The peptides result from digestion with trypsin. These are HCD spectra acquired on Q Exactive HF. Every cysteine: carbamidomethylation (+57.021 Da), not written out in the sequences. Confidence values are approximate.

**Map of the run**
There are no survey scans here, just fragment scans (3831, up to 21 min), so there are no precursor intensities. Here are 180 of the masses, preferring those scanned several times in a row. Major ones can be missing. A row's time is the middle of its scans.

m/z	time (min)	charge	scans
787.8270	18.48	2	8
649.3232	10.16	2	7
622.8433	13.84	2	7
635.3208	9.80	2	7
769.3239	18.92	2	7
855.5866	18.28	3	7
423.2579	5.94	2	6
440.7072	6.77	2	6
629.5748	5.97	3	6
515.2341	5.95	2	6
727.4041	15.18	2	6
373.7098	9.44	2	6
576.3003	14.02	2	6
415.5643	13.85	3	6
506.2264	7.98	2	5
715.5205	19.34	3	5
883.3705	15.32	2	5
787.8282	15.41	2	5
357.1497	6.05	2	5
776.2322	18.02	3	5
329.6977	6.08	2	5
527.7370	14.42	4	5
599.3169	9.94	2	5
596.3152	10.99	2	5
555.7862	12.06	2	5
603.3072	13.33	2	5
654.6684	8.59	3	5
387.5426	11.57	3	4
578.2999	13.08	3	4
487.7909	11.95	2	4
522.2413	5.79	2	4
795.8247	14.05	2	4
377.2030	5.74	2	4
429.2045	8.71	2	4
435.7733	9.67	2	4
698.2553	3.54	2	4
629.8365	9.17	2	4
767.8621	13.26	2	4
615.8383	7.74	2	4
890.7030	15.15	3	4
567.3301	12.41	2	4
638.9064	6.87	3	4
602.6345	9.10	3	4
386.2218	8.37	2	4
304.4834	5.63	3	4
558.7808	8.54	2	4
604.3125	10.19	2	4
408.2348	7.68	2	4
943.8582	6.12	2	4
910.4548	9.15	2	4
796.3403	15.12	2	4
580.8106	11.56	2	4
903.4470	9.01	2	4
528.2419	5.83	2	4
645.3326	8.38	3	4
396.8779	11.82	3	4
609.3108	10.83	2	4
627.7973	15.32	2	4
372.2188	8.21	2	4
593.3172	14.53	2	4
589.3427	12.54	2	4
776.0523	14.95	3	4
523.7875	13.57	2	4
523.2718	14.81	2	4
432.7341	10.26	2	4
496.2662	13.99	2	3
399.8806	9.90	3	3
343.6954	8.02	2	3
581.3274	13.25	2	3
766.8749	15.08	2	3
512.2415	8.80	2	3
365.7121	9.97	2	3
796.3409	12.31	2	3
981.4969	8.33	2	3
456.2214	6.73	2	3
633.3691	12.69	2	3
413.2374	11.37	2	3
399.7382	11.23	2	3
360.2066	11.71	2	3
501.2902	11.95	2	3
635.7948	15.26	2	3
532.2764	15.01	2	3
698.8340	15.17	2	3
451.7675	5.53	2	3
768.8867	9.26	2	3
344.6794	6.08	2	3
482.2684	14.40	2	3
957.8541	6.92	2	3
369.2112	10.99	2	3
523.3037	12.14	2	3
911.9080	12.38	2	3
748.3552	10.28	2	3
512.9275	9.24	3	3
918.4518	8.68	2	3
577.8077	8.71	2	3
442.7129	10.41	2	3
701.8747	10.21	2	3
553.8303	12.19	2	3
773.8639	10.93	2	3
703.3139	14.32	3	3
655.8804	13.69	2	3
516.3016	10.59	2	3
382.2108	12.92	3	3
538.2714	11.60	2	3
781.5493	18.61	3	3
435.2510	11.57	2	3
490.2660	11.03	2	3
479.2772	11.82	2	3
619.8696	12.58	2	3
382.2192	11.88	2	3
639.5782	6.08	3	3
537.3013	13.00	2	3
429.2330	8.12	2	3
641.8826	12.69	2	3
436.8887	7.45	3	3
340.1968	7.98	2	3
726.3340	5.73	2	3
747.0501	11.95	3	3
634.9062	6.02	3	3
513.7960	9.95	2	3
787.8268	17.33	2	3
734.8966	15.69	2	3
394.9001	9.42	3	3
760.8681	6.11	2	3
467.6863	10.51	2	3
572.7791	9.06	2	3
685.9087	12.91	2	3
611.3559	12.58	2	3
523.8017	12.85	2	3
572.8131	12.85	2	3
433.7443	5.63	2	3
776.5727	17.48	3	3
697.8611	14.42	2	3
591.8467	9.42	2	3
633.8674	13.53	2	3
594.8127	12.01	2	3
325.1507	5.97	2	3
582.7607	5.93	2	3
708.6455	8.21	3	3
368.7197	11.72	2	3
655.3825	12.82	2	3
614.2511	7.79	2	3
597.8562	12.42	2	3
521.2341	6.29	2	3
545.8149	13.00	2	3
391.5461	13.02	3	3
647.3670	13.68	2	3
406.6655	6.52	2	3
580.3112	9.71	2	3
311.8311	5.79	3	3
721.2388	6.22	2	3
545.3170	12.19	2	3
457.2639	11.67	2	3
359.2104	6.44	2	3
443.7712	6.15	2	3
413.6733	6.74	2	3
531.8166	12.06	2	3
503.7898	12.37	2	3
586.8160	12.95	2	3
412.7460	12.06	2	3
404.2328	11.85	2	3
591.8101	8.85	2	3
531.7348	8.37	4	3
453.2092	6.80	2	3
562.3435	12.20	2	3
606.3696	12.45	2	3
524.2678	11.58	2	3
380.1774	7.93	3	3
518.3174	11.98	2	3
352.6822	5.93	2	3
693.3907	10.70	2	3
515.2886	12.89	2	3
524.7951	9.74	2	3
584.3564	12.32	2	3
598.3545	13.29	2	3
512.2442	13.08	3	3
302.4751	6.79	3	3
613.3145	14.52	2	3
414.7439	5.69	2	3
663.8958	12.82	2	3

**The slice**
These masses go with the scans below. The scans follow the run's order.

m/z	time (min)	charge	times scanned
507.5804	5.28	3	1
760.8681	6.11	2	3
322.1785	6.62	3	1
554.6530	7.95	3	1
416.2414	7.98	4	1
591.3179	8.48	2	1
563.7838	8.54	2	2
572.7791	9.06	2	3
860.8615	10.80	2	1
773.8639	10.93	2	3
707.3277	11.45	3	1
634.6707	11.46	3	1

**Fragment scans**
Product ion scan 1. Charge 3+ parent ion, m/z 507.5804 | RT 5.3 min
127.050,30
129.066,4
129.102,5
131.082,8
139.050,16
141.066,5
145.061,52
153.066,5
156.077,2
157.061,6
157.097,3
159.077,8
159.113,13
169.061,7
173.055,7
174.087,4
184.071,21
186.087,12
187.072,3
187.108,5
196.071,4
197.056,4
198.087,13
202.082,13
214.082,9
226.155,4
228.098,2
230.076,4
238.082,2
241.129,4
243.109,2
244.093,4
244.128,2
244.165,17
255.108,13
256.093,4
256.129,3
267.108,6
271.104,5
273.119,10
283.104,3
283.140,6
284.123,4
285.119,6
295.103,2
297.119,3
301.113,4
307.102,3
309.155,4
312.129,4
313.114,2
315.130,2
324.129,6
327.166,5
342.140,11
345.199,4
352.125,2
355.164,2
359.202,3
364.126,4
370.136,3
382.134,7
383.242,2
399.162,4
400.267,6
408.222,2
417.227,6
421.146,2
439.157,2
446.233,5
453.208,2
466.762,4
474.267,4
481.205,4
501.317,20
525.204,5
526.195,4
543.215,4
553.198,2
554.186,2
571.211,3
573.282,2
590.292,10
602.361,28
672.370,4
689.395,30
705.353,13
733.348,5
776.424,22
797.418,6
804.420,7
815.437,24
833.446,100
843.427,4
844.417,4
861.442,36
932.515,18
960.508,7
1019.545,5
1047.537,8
ID: no confident match

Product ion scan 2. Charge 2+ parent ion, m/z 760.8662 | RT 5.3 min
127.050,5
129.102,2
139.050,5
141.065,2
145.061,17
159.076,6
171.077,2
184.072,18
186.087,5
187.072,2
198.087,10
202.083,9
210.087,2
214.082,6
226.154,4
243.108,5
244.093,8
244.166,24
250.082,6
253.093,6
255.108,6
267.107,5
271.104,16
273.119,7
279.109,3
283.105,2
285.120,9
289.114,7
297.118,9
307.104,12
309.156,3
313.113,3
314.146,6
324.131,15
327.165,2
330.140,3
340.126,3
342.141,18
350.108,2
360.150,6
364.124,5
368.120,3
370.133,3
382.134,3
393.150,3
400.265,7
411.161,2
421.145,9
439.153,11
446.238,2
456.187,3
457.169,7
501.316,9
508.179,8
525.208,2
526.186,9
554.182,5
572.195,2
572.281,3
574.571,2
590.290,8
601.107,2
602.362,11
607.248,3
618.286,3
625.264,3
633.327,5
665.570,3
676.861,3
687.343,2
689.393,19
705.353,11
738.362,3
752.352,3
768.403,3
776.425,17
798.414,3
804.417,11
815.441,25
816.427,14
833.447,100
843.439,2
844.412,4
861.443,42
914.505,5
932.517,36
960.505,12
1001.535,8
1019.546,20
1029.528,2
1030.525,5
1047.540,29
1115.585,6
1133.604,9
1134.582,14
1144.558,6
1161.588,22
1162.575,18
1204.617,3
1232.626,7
ID: GSGSANS(+27.99)VGSSTTRPK - 0.80 / GSGSANSVGS(+27.99)STTRPK - 0.10
Localization is not certain.
Ion assignments, taking the likeliest candidate:
y2: 244.17
y3: 400.27
y4: 501.32
y5: 602.36
y6: 689.39
y7: 776.43
y8: 833.45
y9: 932.52
y10: 1047.54
y11: 1161.59
y12: 1232.63
b2: 145.06
b3: 202.08
b4: 289.11
b5: 360.15
y1-H2O: 129.10
y2-H2O: 226.15
y8-H2O: 815.44
y8-NH3: 816.43
y9-H2O: 914.51
y10-H2O: 1029.53
y11-NH3: 1144.56
b2-H2O: 127.05
b3-H2O: 184.07
b4-H2O: 271.10
b5-H2O: 342.14
b6-H2O: 456.19
b6-NH3: 457.17
b7-NH3: 572.20
precursor-NH3(2+): 752.35
int SA-H2O: 141.07
int SA: 159.08
int AN: 186.09
int SAN-H2O: 255.11
int SAN: 273.12
int GSAN: 330.14
int STTR: 446.24

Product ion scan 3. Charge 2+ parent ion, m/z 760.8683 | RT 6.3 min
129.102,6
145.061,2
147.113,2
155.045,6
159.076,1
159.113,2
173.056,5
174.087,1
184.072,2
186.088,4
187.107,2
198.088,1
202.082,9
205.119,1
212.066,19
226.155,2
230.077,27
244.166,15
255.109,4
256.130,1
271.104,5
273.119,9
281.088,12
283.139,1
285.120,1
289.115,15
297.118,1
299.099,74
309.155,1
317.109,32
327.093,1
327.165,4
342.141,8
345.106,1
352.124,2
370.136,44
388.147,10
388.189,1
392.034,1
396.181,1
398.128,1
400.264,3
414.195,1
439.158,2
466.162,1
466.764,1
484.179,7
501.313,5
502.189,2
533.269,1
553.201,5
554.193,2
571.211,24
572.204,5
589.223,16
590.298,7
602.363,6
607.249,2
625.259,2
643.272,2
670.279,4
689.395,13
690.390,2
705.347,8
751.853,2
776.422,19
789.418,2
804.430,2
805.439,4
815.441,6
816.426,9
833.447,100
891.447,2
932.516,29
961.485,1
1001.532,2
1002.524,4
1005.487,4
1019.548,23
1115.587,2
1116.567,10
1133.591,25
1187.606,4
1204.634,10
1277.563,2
ID: (+27.99)-GSGSANSVGSSTTRPK - 0.85
Ion assignments:
y1: 147.11
y2: 244.17
y3: 400.26
y4: 501.31
y5: 602.36
y6: 689.40
y7: 776.42
y8: 833.45
y9: 932.52
y9(2+): 466.76
y10: 1019.55
y11: 1133.59
y12: 1204.63
b2: 173.06
b3: 230.08
b4: 317.11
b5: 388.15
b6: 502.19
b7: 589.22
b14: 1277.56
y1-H2O: 129.10
y2-H2O: 226.16
y8-H2O: 815.44
y8-NH3: 816.43
y10-H2O: 1001.53
y10-NH3: 1002.52
y11-H2O: 1115.59
y11-NH3: 1116.57
y12-NH3: 1187.61
b2-H2O: 155.05
b3-H2O: 212.07
b4-H2O: 299.10
b5-H2O: 370.14
b6-H2O: 484.18
b7-H2O: 571.21
b8-H2O: 670.28
a2: 145.06
a3: 202.08
a4: 289.12
int SA: 159.08
int SV-CO: 159.11
int AN: 186.09
int SV: 187.11
int SAN-H2O: 255.11
int SAN: 273.12

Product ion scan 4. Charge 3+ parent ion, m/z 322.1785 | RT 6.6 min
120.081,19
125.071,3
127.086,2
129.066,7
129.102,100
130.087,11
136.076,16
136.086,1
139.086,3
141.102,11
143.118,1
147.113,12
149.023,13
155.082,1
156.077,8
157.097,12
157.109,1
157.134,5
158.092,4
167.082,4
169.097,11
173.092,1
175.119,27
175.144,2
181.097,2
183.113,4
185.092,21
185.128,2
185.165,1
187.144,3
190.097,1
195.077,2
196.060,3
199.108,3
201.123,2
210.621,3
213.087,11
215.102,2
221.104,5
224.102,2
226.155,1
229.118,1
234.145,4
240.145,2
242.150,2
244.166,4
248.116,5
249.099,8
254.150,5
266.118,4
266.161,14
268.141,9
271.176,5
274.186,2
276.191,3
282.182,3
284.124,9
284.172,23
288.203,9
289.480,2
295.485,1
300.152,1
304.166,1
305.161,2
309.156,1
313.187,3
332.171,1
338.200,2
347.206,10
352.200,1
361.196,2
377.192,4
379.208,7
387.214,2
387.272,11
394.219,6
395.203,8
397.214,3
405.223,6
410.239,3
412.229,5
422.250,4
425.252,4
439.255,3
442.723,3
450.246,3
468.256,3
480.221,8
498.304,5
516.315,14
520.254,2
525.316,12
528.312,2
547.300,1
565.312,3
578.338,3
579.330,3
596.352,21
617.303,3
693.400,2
ID: GVDPALQHK - 0.99
Ion assignments:
y1: 147.11
y2: 284.17
y3: 412.23
y4: 525.32
y5: 596.35
y6: 693.40
y6(2+): 347.21
b2: 157.10
y1-NH3: 130.09
y2-H2O: 266.16
y3-H2O: 394.22
y3-NH3: 395.20
y5-NH3: 579.33
b2-H2O: 139.09
a2: 129.10
int PAL: 282.18
int DPA: 284.12
int ALQ: 313.19
int LQH: 379.21
int PALQ: 410.24
int ALQH: 450.25
int PALQH: 547.30

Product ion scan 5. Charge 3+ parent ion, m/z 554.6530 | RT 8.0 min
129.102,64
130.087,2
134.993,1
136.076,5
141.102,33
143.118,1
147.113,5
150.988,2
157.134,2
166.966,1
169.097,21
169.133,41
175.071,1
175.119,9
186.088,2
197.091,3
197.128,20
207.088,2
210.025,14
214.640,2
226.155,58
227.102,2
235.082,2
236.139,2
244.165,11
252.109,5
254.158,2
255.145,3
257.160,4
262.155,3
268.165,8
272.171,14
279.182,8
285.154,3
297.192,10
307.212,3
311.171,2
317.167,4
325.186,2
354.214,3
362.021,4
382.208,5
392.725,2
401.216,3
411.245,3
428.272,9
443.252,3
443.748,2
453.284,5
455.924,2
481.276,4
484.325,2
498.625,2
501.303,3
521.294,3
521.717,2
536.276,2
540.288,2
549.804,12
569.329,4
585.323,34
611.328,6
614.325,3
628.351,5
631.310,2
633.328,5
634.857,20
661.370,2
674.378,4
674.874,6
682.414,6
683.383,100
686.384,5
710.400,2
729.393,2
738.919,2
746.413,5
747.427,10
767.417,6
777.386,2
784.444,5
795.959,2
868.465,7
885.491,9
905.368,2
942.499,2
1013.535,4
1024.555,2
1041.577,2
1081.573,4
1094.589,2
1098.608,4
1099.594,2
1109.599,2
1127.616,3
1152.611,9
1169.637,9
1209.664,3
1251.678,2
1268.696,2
ID: APKPVAGGVTGVAERPR - 0.99
Ion assignments:
y1: 175.12
y2: 272.17
y3: 428.27
y3(2+): 214.64
y5: 628.35
y7: 784.44
y7(2+): 392.73
y8: 885.49
y8(2+): 443.25
y10: 1041.58
y10(2+): 521.29
y11: 1098.61
y11(2+): 549.80
y12: 1169.64
y12(2+): 585.32
y13: 1268.70
y13(2+): 634.86
y14(2+): 683.38
y14(3+): 455.92
y15(2+): 747.43
y15(3+): 498.63
y16(2+): 795.96
b2: 169.10
b3: 297.19
y2-NH3: 255.15
y3-NH3: 411.25
y4-NH3: 540.29
y5-NH3: 611.33
y6-NH3: 710.40
y7-NH3: 767.42
y8-NH3: 868.47
y10-NH3: 1024.56
y11-NH3: 1081.57
y12-NH3: 1152.61
y13-NH3: 1251.68
y14-H2O(2+): 674.38
y14-NH3(2+): 674.87
y15-NH3(2+): 738.92
b3-H2O: 279.18
b8-NH3: 661.37
a2: 141.10
int PV-CO: 169.13
int AGG: 186.09
int PV: 197.13
int PK: 226.16
int PVA: 268.17
int VAGG: 285.15
int PVAG: 325.19
int PVAGG: 382.21
int PVAGGV: 481.28

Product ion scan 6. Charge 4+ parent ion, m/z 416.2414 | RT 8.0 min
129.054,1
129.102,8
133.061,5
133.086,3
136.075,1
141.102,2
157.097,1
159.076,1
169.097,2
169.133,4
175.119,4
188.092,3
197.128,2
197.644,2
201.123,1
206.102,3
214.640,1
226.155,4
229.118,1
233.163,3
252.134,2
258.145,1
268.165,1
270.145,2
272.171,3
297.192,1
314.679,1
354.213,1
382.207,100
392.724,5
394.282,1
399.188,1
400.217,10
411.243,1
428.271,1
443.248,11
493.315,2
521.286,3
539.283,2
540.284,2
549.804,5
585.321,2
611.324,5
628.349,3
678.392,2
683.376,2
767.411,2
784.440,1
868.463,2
Same neutral mass as scan 5, in a different charge state and at about the same time. The peaks in common include that scan's y3(2+), y5, y7, y7(2+), y8(2+), y11(2+), y12(2+) and y14(2+).
ID: APKPVAGGVTGVAERPR - 0.99
Ion assignments:
y1: 175.12
y2: 272.17
y3: 428.27
y3(2+): 214.64
y5: 628.35
y5(2+): 314.68
y7: 784.44
y7(2+): 392.72
y8(2+): 443.25
y11(2+): 549.80
y12(2+): 585.32
y14(2+): 683.38
b2: 169.10
b3: 297.19
b5: 493.32
b8: 678.39
y3-NH3: 411.24
y4-NH3: 540.28
y5-NH3: 611.32
y7-NH3: 767.41
y8-NH3: 868.46
a2: 141.10
int GVT: 258.15
int PVA: 268.17
int PVAGG: 382.21

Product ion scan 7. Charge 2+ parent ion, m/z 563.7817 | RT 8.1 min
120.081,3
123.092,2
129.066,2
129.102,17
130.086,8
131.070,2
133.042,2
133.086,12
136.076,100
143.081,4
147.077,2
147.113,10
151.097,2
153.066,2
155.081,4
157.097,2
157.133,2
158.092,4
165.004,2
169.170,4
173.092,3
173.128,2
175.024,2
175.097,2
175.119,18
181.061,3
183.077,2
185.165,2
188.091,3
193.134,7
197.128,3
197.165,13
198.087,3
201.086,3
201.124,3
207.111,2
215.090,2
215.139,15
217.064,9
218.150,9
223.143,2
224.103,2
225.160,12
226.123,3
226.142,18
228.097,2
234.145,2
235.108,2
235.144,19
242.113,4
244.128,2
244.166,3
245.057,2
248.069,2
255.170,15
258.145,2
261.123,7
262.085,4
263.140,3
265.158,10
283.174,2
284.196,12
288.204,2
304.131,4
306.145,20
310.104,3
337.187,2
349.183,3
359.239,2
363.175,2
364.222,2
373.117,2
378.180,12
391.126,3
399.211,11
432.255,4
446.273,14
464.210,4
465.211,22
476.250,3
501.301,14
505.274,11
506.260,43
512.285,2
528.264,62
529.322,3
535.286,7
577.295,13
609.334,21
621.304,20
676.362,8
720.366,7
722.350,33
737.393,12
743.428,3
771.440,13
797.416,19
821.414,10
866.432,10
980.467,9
ID: AAYVTGVSCAK - 0.99
Ion assignments:
y1: 147.11
y2: 218.15
y3: 378.18
y4: 465.21
y6: 621.30
y7: 722.35
y8: 821.41
y10(2+): 528.26
b2: 143.08
b3: 306.15
b5: 506.26
y1-H2O: 129.10
y1-NH3: 130.09
y2-NH3: 201.12
int GV: 157.10
int AY-CO: 207.11
int AY: 235.11
int YV-CO: 235.14
int GVS: 244.13
int SC: 248.07
int VTG: 258.15
int YV: 263.14
Imm-C(cam): 133.04
Imm-Y: 136.08

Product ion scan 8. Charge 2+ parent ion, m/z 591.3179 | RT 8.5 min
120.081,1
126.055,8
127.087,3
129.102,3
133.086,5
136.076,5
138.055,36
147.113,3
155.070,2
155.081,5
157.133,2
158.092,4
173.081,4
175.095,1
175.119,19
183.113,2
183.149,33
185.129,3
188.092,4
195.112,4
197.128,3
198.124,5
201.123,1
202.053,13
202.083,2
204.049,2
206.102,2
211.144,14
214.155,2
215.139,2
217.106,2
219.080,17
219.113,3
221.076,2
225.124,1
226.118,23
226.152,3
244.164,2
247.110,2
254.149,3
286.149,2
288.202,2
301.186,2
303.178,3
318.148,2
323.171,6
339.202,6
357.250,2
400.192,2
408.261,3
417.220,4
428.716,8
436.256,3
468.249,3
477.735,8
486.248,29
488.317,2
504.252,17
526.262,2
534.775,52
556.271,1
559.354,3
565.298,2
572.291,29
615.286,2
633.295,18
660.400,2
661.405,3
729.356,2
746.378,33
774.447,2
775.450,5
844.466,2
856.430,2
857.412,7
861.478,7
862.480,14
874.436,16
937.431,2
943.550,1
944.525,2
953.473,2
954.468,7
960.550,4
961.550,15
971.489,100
ID: LPPQLESNGAR - 0.99
Ion assignments:
y1: 175.12
y3: 303.18
y4: 417.22
y5: 504.25
y6: 633.30
y7: 746.38
y8: 874.44
y9: 971.49
y9(2+): 486.25
y10(2+): 534.78
b2: 211.14
b4: 436.26
y1-NH3: 158.09
y3-NH3: 286.15
y4-NH3: 400.19
y6-H2O: 615.29
y7-NH3: 729.36
y8-H2O: 856.43
y8-NH3: 857.41
y8-H2O(2+): 428.72
y9-H2O: 953.47
y9-NH3: 954.47
y9-NH3(2+): 477.74
y10-NH3(2+): 526.26
a2: 183.15
a4: 408.26
int PP: 195.11
int PQ-CO: 198.12
int SN: 202.08
int PQ: 226.12
int PPQ: 323.17
int PQL: 339.20
int PPQLE: 565.30

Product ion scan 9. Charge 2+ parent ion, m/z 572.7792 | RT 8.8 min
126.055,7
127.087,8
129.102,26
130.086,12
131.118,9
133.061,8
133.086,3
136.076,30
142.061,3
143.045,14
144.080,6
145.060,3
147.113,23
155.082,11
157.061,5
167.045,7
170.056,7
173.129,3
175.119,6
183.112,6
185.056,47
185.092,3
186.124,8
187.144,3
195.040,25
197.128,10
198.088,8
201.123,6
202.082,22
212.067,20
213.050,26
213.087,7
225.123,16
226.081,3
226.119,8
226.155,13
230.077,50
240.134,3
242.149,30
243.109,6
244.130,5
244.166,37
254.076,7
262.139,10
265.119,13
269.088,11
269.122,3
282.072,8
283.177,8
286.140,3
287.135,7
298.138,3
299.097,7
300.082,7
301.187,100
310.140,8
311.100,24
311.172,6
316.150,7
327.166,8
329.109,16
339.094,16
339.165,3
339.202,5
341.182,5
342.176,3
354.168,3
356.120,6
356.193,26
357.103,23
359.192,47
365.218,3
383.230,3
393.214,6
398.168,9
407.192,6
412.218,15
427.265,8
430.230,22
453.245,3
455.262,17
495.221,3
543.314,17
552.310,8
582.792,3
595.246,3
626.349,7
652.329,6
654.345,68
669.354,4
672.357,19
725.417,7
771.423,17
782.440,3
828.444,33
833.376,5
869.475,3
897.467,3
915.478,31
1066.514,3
ID: DNSGVT(+27.99)LEGPK - 0.90
Ion assignments:
y1: 147.11
y2: 244.17
y3: 301.19
y4: 430.23
y5: 543.31
y6: 672.36
y7: 771.42
y8: 828.44
y9: 915.48
b2: 230.08
y1-H2O: 129.10
y1-NH3: 130.09
y2-H2O: 226.16
y3-H2O: 283.18
y4-H2O: 412.22
y6-H2O: 654.35
y9-H2O: 897.47
b2-H2O: 212.07
b2-NH3: 213.05
b3-H2O: 299.10
b3-NH3: 300.08
b4-H2O: 356.12
b4-NH3: 357.10
a2: 202.08
int GP-CO: 127.09
int SG: 145.06
int GP: 155.08
int SGV-H2O: 226.12
int SGV: 244.13
int GVT(+27.99): 286.14

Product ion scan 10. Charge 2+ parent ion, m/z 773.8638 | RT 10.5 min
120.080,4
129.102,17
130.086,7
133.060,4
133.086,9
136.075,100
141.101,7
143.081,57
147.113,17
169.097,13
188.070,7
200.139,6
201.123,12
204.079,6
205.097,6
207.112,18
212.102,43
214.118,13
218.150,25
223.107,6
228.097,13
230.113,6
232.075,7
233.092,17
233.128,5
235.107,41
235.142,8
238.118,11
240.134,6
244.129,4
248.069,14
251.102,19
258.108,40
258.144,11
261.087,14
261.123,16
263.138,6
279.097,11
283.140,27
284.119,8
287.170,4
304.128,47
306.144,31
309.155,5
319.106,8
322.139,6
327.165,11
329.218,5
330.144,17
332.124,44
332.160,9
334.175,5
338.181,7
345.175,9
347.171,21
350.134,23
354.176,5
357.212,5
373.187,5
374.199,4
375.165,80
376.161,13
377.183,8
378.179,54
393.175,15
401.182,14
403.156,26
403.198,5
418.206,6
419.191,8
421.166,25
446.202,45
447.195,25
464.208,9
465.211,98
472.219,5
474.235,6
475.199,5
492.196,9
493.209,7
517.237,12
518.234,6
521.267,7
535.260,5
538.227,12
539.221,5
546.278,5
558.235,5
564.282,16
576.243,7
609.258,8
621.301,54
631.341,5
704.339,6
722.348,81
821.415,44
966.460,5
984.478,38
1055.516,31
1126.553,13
Compared with scan 7, this peptide measures about 420.16 Da heavier. Recurring here: that scan's b2, y1, y2, y3, y4, y6, y7 and y8.
ID: AAS(+27.99)YAAYVTGVSCAK - 0.60 / (+27.99)-AASYAAYVTGVSCAK - 0.15
Localization is not certain.
Ion assignments, taking the likeliest candidate:
y1: 147.11
y2: 218.15
y3: 378.18
y4: 465.21
y5: 564.28
y6: 621.30
y7: 722.35
y8: 821.42
y9: 984.48
y10: 1055.52
y11: 1126.55
b2: 143.08
b3: 258.11
b4: 421.17
y1-H2O: 129.10
y1-NH3: 130.09
y2-H2O: 200.14
y2-NH3: 201.12
y7-H2O: 704.34
y9-H2O: 966.46
b4-H2O: 403.16
a3: 230.11
a4: 393.18
int CA-CO: 204.08
int YA-CO: 207.11
int CA: 232.08
int YA: 235.11
int YV-CO: 235.14
int VTG-H2O: 240.13
int GVS: 244.13
int SC: 248.07
int S(+27.99)Y-CO: 251.10
int VTG: 258.14
int S(+27.99)Y-H2O: 261.09
int YV: 263.14
int S(+27.99)Y: 279.10
int YAA: 306.14
int SCA: 319.11
int AS(+27.99)Y-H2O: 332.12
int AYV: 334.18
int TGVS: 345.18
int AS(+27.99)Y: 350.13
int VTGV: 357.21
Imm-Y: 136.08

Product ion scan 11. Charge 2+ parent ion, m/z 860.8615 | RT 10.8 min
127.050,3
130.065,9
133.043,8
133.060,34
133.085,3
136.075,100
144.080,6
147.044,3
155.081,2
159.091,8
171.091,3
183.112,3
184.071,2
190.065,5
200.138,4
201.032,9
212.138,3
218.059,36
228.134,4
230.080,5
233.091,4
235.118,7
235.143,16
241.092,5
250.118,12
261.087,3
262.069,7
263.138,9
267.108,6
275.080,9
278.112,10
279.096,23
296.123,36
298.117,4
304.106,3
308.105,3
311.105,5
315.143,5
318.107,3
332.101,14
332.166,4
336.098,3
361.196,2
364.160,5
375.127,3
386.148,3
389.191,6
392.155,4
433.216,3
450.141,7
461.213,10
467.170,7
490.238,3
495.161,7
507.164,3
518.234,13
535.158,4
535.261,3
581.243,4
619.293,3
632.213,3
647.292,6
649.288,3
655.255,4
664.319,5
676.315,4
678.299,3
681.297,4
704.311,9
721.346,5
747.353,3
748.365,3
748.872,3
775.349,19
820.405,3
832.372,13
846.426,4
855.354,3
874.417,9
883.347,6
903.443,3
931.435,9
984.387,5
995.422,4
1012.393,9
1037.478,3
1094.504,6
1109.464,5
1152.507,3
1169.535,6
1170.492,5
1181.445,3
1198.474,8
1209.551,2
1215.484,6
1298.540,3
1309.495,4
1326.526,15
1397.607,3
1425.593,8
ID: GCNYGPPHEWQVYN - 0.99
Ion assignments:
y1: 133.06
y2: 296.12
y9: 1169.54
b2: 218.06
b3: 332.10
b4: 495.16
b8: 883.35
b9: 1012.39
b10: 1198.47
b11: 1326.53
b12: 1425.59
y2-H2O: 278.11
y2-NH3: 279.10
y9-NH3: 1152.51
b5-NH3: 535.16
b6-NH3: 632.21
b10-NH3: 1181.45
b11-NH3: 1309.50
b11-NH3(2+): 655.26
a2: 190.07
a3: 304.11
a4: 467.17
a8: 855.35
a11: 1298.54
a12: 1397.61
int GP: 155.08
int QV-CO: 200.14
int QV: 228.13
int PH: 235.12
int VY-CO: 235.14
int VY: 263.14
int HE: 267.11
int CN: 275.08
int WQ: 315.14
int PHE: 364.16
int GPPH: 389.19
int PPHE: 461.21
int HEWQ: 581.24
int PPHEW: 647.29
int PHEWQ: 678.30
int PPHEWQ: 775.35
Imm-C(cam): 133.04
Imm-Y: 136.08
Imm-W: 159.09

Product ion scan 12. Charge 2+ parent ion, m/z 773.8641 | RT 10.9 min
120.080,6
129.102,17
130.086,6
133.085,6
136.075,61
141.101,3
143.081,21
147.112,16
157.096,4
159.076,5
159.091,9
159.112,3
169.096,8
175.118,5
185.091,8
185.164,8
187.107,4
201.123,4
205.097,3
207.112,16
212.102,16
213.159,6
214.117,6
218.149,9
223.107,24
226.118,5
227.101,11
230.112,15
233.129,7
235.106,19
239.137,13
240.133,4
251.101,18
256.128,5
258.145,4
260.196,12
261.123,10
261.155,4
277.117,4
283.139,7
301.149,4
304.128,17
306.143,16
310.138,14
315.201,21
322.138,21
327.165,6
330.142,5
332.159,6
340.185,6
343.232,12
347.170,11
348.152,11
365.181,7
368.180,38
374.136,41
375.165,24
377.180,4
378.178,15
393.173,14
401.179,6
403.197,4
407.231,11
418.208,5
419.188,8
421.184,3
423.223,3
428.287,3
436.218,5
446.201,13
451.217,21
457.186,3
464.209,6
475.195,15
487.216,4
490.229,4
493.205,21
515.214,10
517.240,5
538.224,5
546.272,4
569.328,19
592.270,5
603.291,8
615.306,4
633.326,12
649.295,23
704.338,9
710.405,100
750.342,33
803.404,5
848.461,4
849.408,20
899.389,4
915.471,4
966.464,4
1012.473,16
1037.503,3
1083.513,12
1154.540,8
Relative to scan 7, the neutral mass is about 420.16 Da heavier. Recurring here: that scan's b2, y1, y2 and y3.
ID: AASYAAYVTGVS(+27.99)CAK - 0.90
Ion assignments:
y1: 147.11
y2: 218.15
y3: 378.18
y4: 493.21
y5: 592.27
y6: 649.30
y7: 750.34
y8: 849.41
y9: 1012.47
y10: 1083.51
y11: 1154.54
b2: 143.08
b3: 230.11
b4: 393.17
b5: 464.21
y1-H2O: 129.10
y1-NH3: 130.09
y2-NH3: 201.12
y4-H2O: 475.20
b3-H2O: 212.10
b4-H2O: 375.17
b5-H2O: 446.20
b6-H2O: 517.24
a4: 365.18
a5: 436.22
int VTG-H2O: 240.13
int VTG: 258.15
int ASY-H2O: 304.13
int YAA: 306.14
int ASY: 322.14
Imm-Y: 136.08

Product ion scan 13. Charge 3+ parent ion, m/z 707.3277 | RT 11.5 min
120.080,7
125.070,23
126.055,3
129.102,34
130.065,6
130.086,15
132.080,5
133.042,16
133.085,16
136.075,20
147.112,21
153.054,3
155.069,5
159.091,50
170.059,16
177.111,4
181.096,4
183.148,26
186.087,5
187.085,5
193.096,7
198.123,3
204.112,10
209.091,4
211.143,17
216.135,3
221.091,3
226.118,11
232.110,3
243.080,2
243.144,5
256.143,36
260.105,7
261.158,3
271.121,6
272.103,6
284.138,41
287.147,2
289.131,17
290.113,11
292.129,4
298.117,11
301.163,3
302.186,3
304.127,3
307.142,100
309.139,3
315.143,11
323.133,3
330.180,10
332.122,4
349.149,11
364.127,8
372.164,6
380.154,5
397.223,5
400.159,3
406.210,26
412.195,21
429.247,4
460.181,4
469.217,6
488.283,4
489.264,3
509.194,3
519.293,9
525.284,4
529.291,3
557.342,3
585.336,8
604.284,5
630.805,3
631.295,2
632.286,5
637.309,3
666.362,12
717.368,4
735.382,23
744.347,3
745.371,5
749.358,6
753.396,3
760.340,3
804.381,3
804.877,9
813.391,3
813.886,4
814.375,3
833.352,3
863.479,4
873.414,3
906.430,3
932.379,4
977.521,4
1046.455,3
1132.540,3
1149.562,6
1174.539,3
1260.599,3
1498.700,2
ID: LPWQGYQGDNKS(+79.97)FLVCK - 0.95
Ion assignments:
y1: 147.11
y2: 307.14
y3: 406.21
y4: 519.29
y5: 666.36
y6: 833.35
b2: 211.14
b3: 397.22
b4: 525.28
b6: 745.37
b7: 873.41
y1-H2O: 129.10
y1-NH3: 130.09
y2-H2O: 289.13
y2-NH3: 290.11
y6-H3PO4: 735.38
y7-H3PO4: 863.48
y8-H3PO4: 977.52
y8-H3PO4(2+): 489.26
y10-H3PO4: 1149.56
y13-H3PO4(2+): 749.36
y14-H3PO4(2+): 813.39
y15-H3PO4(2+): 906.43
a2: 183.15
a6: 717.37
int QG: 186.09
int GY-CO: 193.10
int GY: 221.09
int VC-CO: 232.11
int NK: 243.14
int PW-CO: 256.14
int VC: 260.11
int FL: 261.16
int PW: 284.14
int WQ-CO: 287.15
int YQ: 292.13
int WQ: 315.14
int QGY: 349.15
int WQG: 372.16
int PWQ: 412.20
int PWQG: 469.22
int PWQGYQ: 760.34
Imm-F: 120.08
Imm-C(cam): 133.04
Imm-Y: 136.08
Imm-W: 159.09
y14-H3PO4(2+) 13C: 813.89

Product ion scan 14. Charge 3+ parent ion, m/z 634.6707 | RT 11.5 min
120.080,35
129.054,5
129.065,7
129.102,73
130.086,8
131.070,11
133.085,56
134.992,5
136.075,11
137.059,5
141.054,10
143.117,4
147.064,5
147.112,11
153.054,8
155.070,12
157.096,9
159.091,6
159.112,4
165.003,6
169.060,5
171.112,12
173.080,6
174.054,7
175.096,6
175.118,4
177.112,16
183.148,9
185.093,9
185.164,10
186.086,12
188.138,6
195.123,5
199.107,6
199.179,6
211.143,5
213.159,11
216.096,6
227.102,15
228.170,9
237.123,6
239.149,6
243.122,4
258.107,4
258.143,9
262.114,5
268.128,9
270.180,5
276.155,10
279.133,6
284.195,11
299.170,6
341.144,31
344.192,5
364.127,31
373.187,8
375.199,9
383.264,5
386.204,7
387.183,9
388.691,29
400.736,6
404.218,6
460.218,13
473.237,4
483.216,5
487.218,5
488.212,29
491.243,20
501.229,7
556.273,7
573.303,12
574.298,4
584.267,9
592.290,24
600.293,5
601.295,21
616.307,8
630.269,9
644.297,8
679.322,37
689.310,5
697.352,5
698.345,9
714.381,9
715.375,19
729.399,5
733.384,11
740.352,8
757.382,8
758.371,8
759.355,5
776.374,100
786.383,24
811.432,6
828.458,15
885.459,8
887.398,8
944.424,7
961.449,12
ID: VKPENFLLGQPSTSQEK - 0.99
Ion assignments:
y1: 147.11
y2: 276.16
y4: 491.24
y5: 592.29
y6: 679.32
y7: 776.37
y7(2+): 388.69
y9: 961.45
b2: 228.17
b6: 715.38
b7: 828.46
y1-H2O: 129.10
y1-NH3: 130.09
y2-H2O: 258.14
y3-H2O: 386.20
y3-NH3: 387.18
y4-H2O: 473.24
y4-H2O(2+): 237.12
y7-H2O: 758.37
y7-NH3: 759.36
y8-NH3: 887.40
y9-NH3: 944.42
b2-NH3: 211.14
b6-NH3: 698.35
b7-NH3: 811.43
int LLG: 284.20
int LGQ: 299.17
int PEN: 341.14
int NFL: 375.20
int PENF: 488.21
int PSTSQ: 501.23
int PENFL: 601.30
int PSTSQE: 630.27
int PENFLL: 714.38
Imm-F: 120.08

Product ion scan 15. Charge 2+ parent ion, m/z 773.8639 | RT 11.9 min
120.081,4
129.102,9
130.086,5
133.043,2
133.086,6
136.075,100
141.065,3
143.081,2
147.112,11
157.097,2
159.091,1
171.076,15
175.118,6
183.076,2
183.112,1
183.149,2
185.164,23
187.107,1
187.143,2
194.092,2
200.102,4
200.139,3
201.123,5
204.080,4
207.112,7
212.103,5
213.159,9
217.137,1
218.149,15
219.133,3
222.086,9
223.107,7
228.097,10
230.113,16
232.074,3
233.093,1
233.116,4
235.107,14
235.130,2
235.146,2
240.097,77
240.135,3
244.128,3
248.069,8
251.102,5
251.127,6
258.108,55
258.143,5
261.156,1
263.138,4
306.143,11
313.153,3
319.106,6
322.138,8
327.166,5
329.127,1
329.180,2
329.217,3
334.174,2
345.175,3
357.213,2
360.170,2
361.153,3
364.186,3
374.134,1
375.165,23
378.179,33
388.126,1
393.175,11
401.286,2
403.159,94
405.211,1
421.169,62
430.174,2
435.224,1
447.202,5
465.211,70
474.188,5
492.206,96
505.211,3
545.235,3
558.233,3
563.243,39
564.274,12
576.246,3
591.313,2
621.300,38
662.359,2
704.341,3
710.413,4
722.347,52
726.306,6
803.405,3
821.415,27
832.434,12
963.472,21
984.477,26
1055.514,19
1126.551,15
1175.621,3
Same precursor as scan 12. A modification may sit on another residue here, which would move the fragments between the two sites. Shared peaks include that scan's y1, y2 and y3.
ID: (+27.99)-AASYAAYVTGVSCAK - 0.90
Ion assignments:
y1: 147.11
y2: 218.15
y3: 378.18
y4: 465.21
y5: 564.27
y6: 621.30
y7: 722.35
y8: 821.42
y9: 984.48
y10: 1055.51
y11: 1126.55
b2: 171.08
b3: 258.11
b4: 421.17
b5: 492.21
b6: 563.24
b7: 726.31
y1-H2O: 129.10
y1-NH3: 130.09
y2-H2O: 200.14
y2-NH3: 201.12
y3-H2O: 360.17
y3-NH3: 361.15
y4-H2O: 447.20
y7-H2O: 704.34
y8-H2O: 803.41
b3-H2O: 240.10
b4-H2O: 403.16
b6-H2O: 545.24
a2: 143.08
a3: 230.11
a4: 393.18
int GV: 157.10
int VS: 187.11
int CA-CO: 204.08
int YA-CO: 207.11
int SY-CO: 223.11
int CA: 232.07
int SY-H2O: 233.09
int YA: 235.11
int VTG-H2O: 240.14
int GVS: 244.13
int SC: 248.07
int SY: 251.10
int VTG: 258.14
int YV: 263.14
int YAA: 306.14
int SCA: 319.11
int ASY: 322.14
int AYV: 334.17
int TGVS: 345.18
int VTGV: 357.21
int YVT: 364.19
int AAYV: 405.21
int AYVT: 435.22
Imm-C(cam): 133.04
Imm-Y: 136.08

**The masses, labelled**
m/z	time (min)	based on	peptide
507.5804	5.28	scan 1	not assigned
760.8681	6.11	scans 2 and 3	(+27.99)-GSGSANSVGSSTTRPK
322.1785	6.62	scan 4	GVDPALQHK
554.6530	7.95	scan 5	APKPVAGGVTGVAERPR
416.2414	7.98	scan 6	APKPVAGGVTGVAERPR
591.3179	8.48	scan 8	LPPQLESNGAR
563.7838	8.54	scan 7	AAYVTGVSCAK
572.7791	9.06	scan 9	DNSGVT(+27.99)LEGPK
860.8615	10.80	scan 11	GCNYGPPHEWQVYN
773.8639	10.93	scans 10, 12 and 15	AASYAAYVTGVS(+27.99)CAK
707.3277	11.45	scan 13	LPWQGYQGDNKS(+79.97)FLVCK
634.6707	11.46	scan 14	VKPENFLLGQPSTSQEK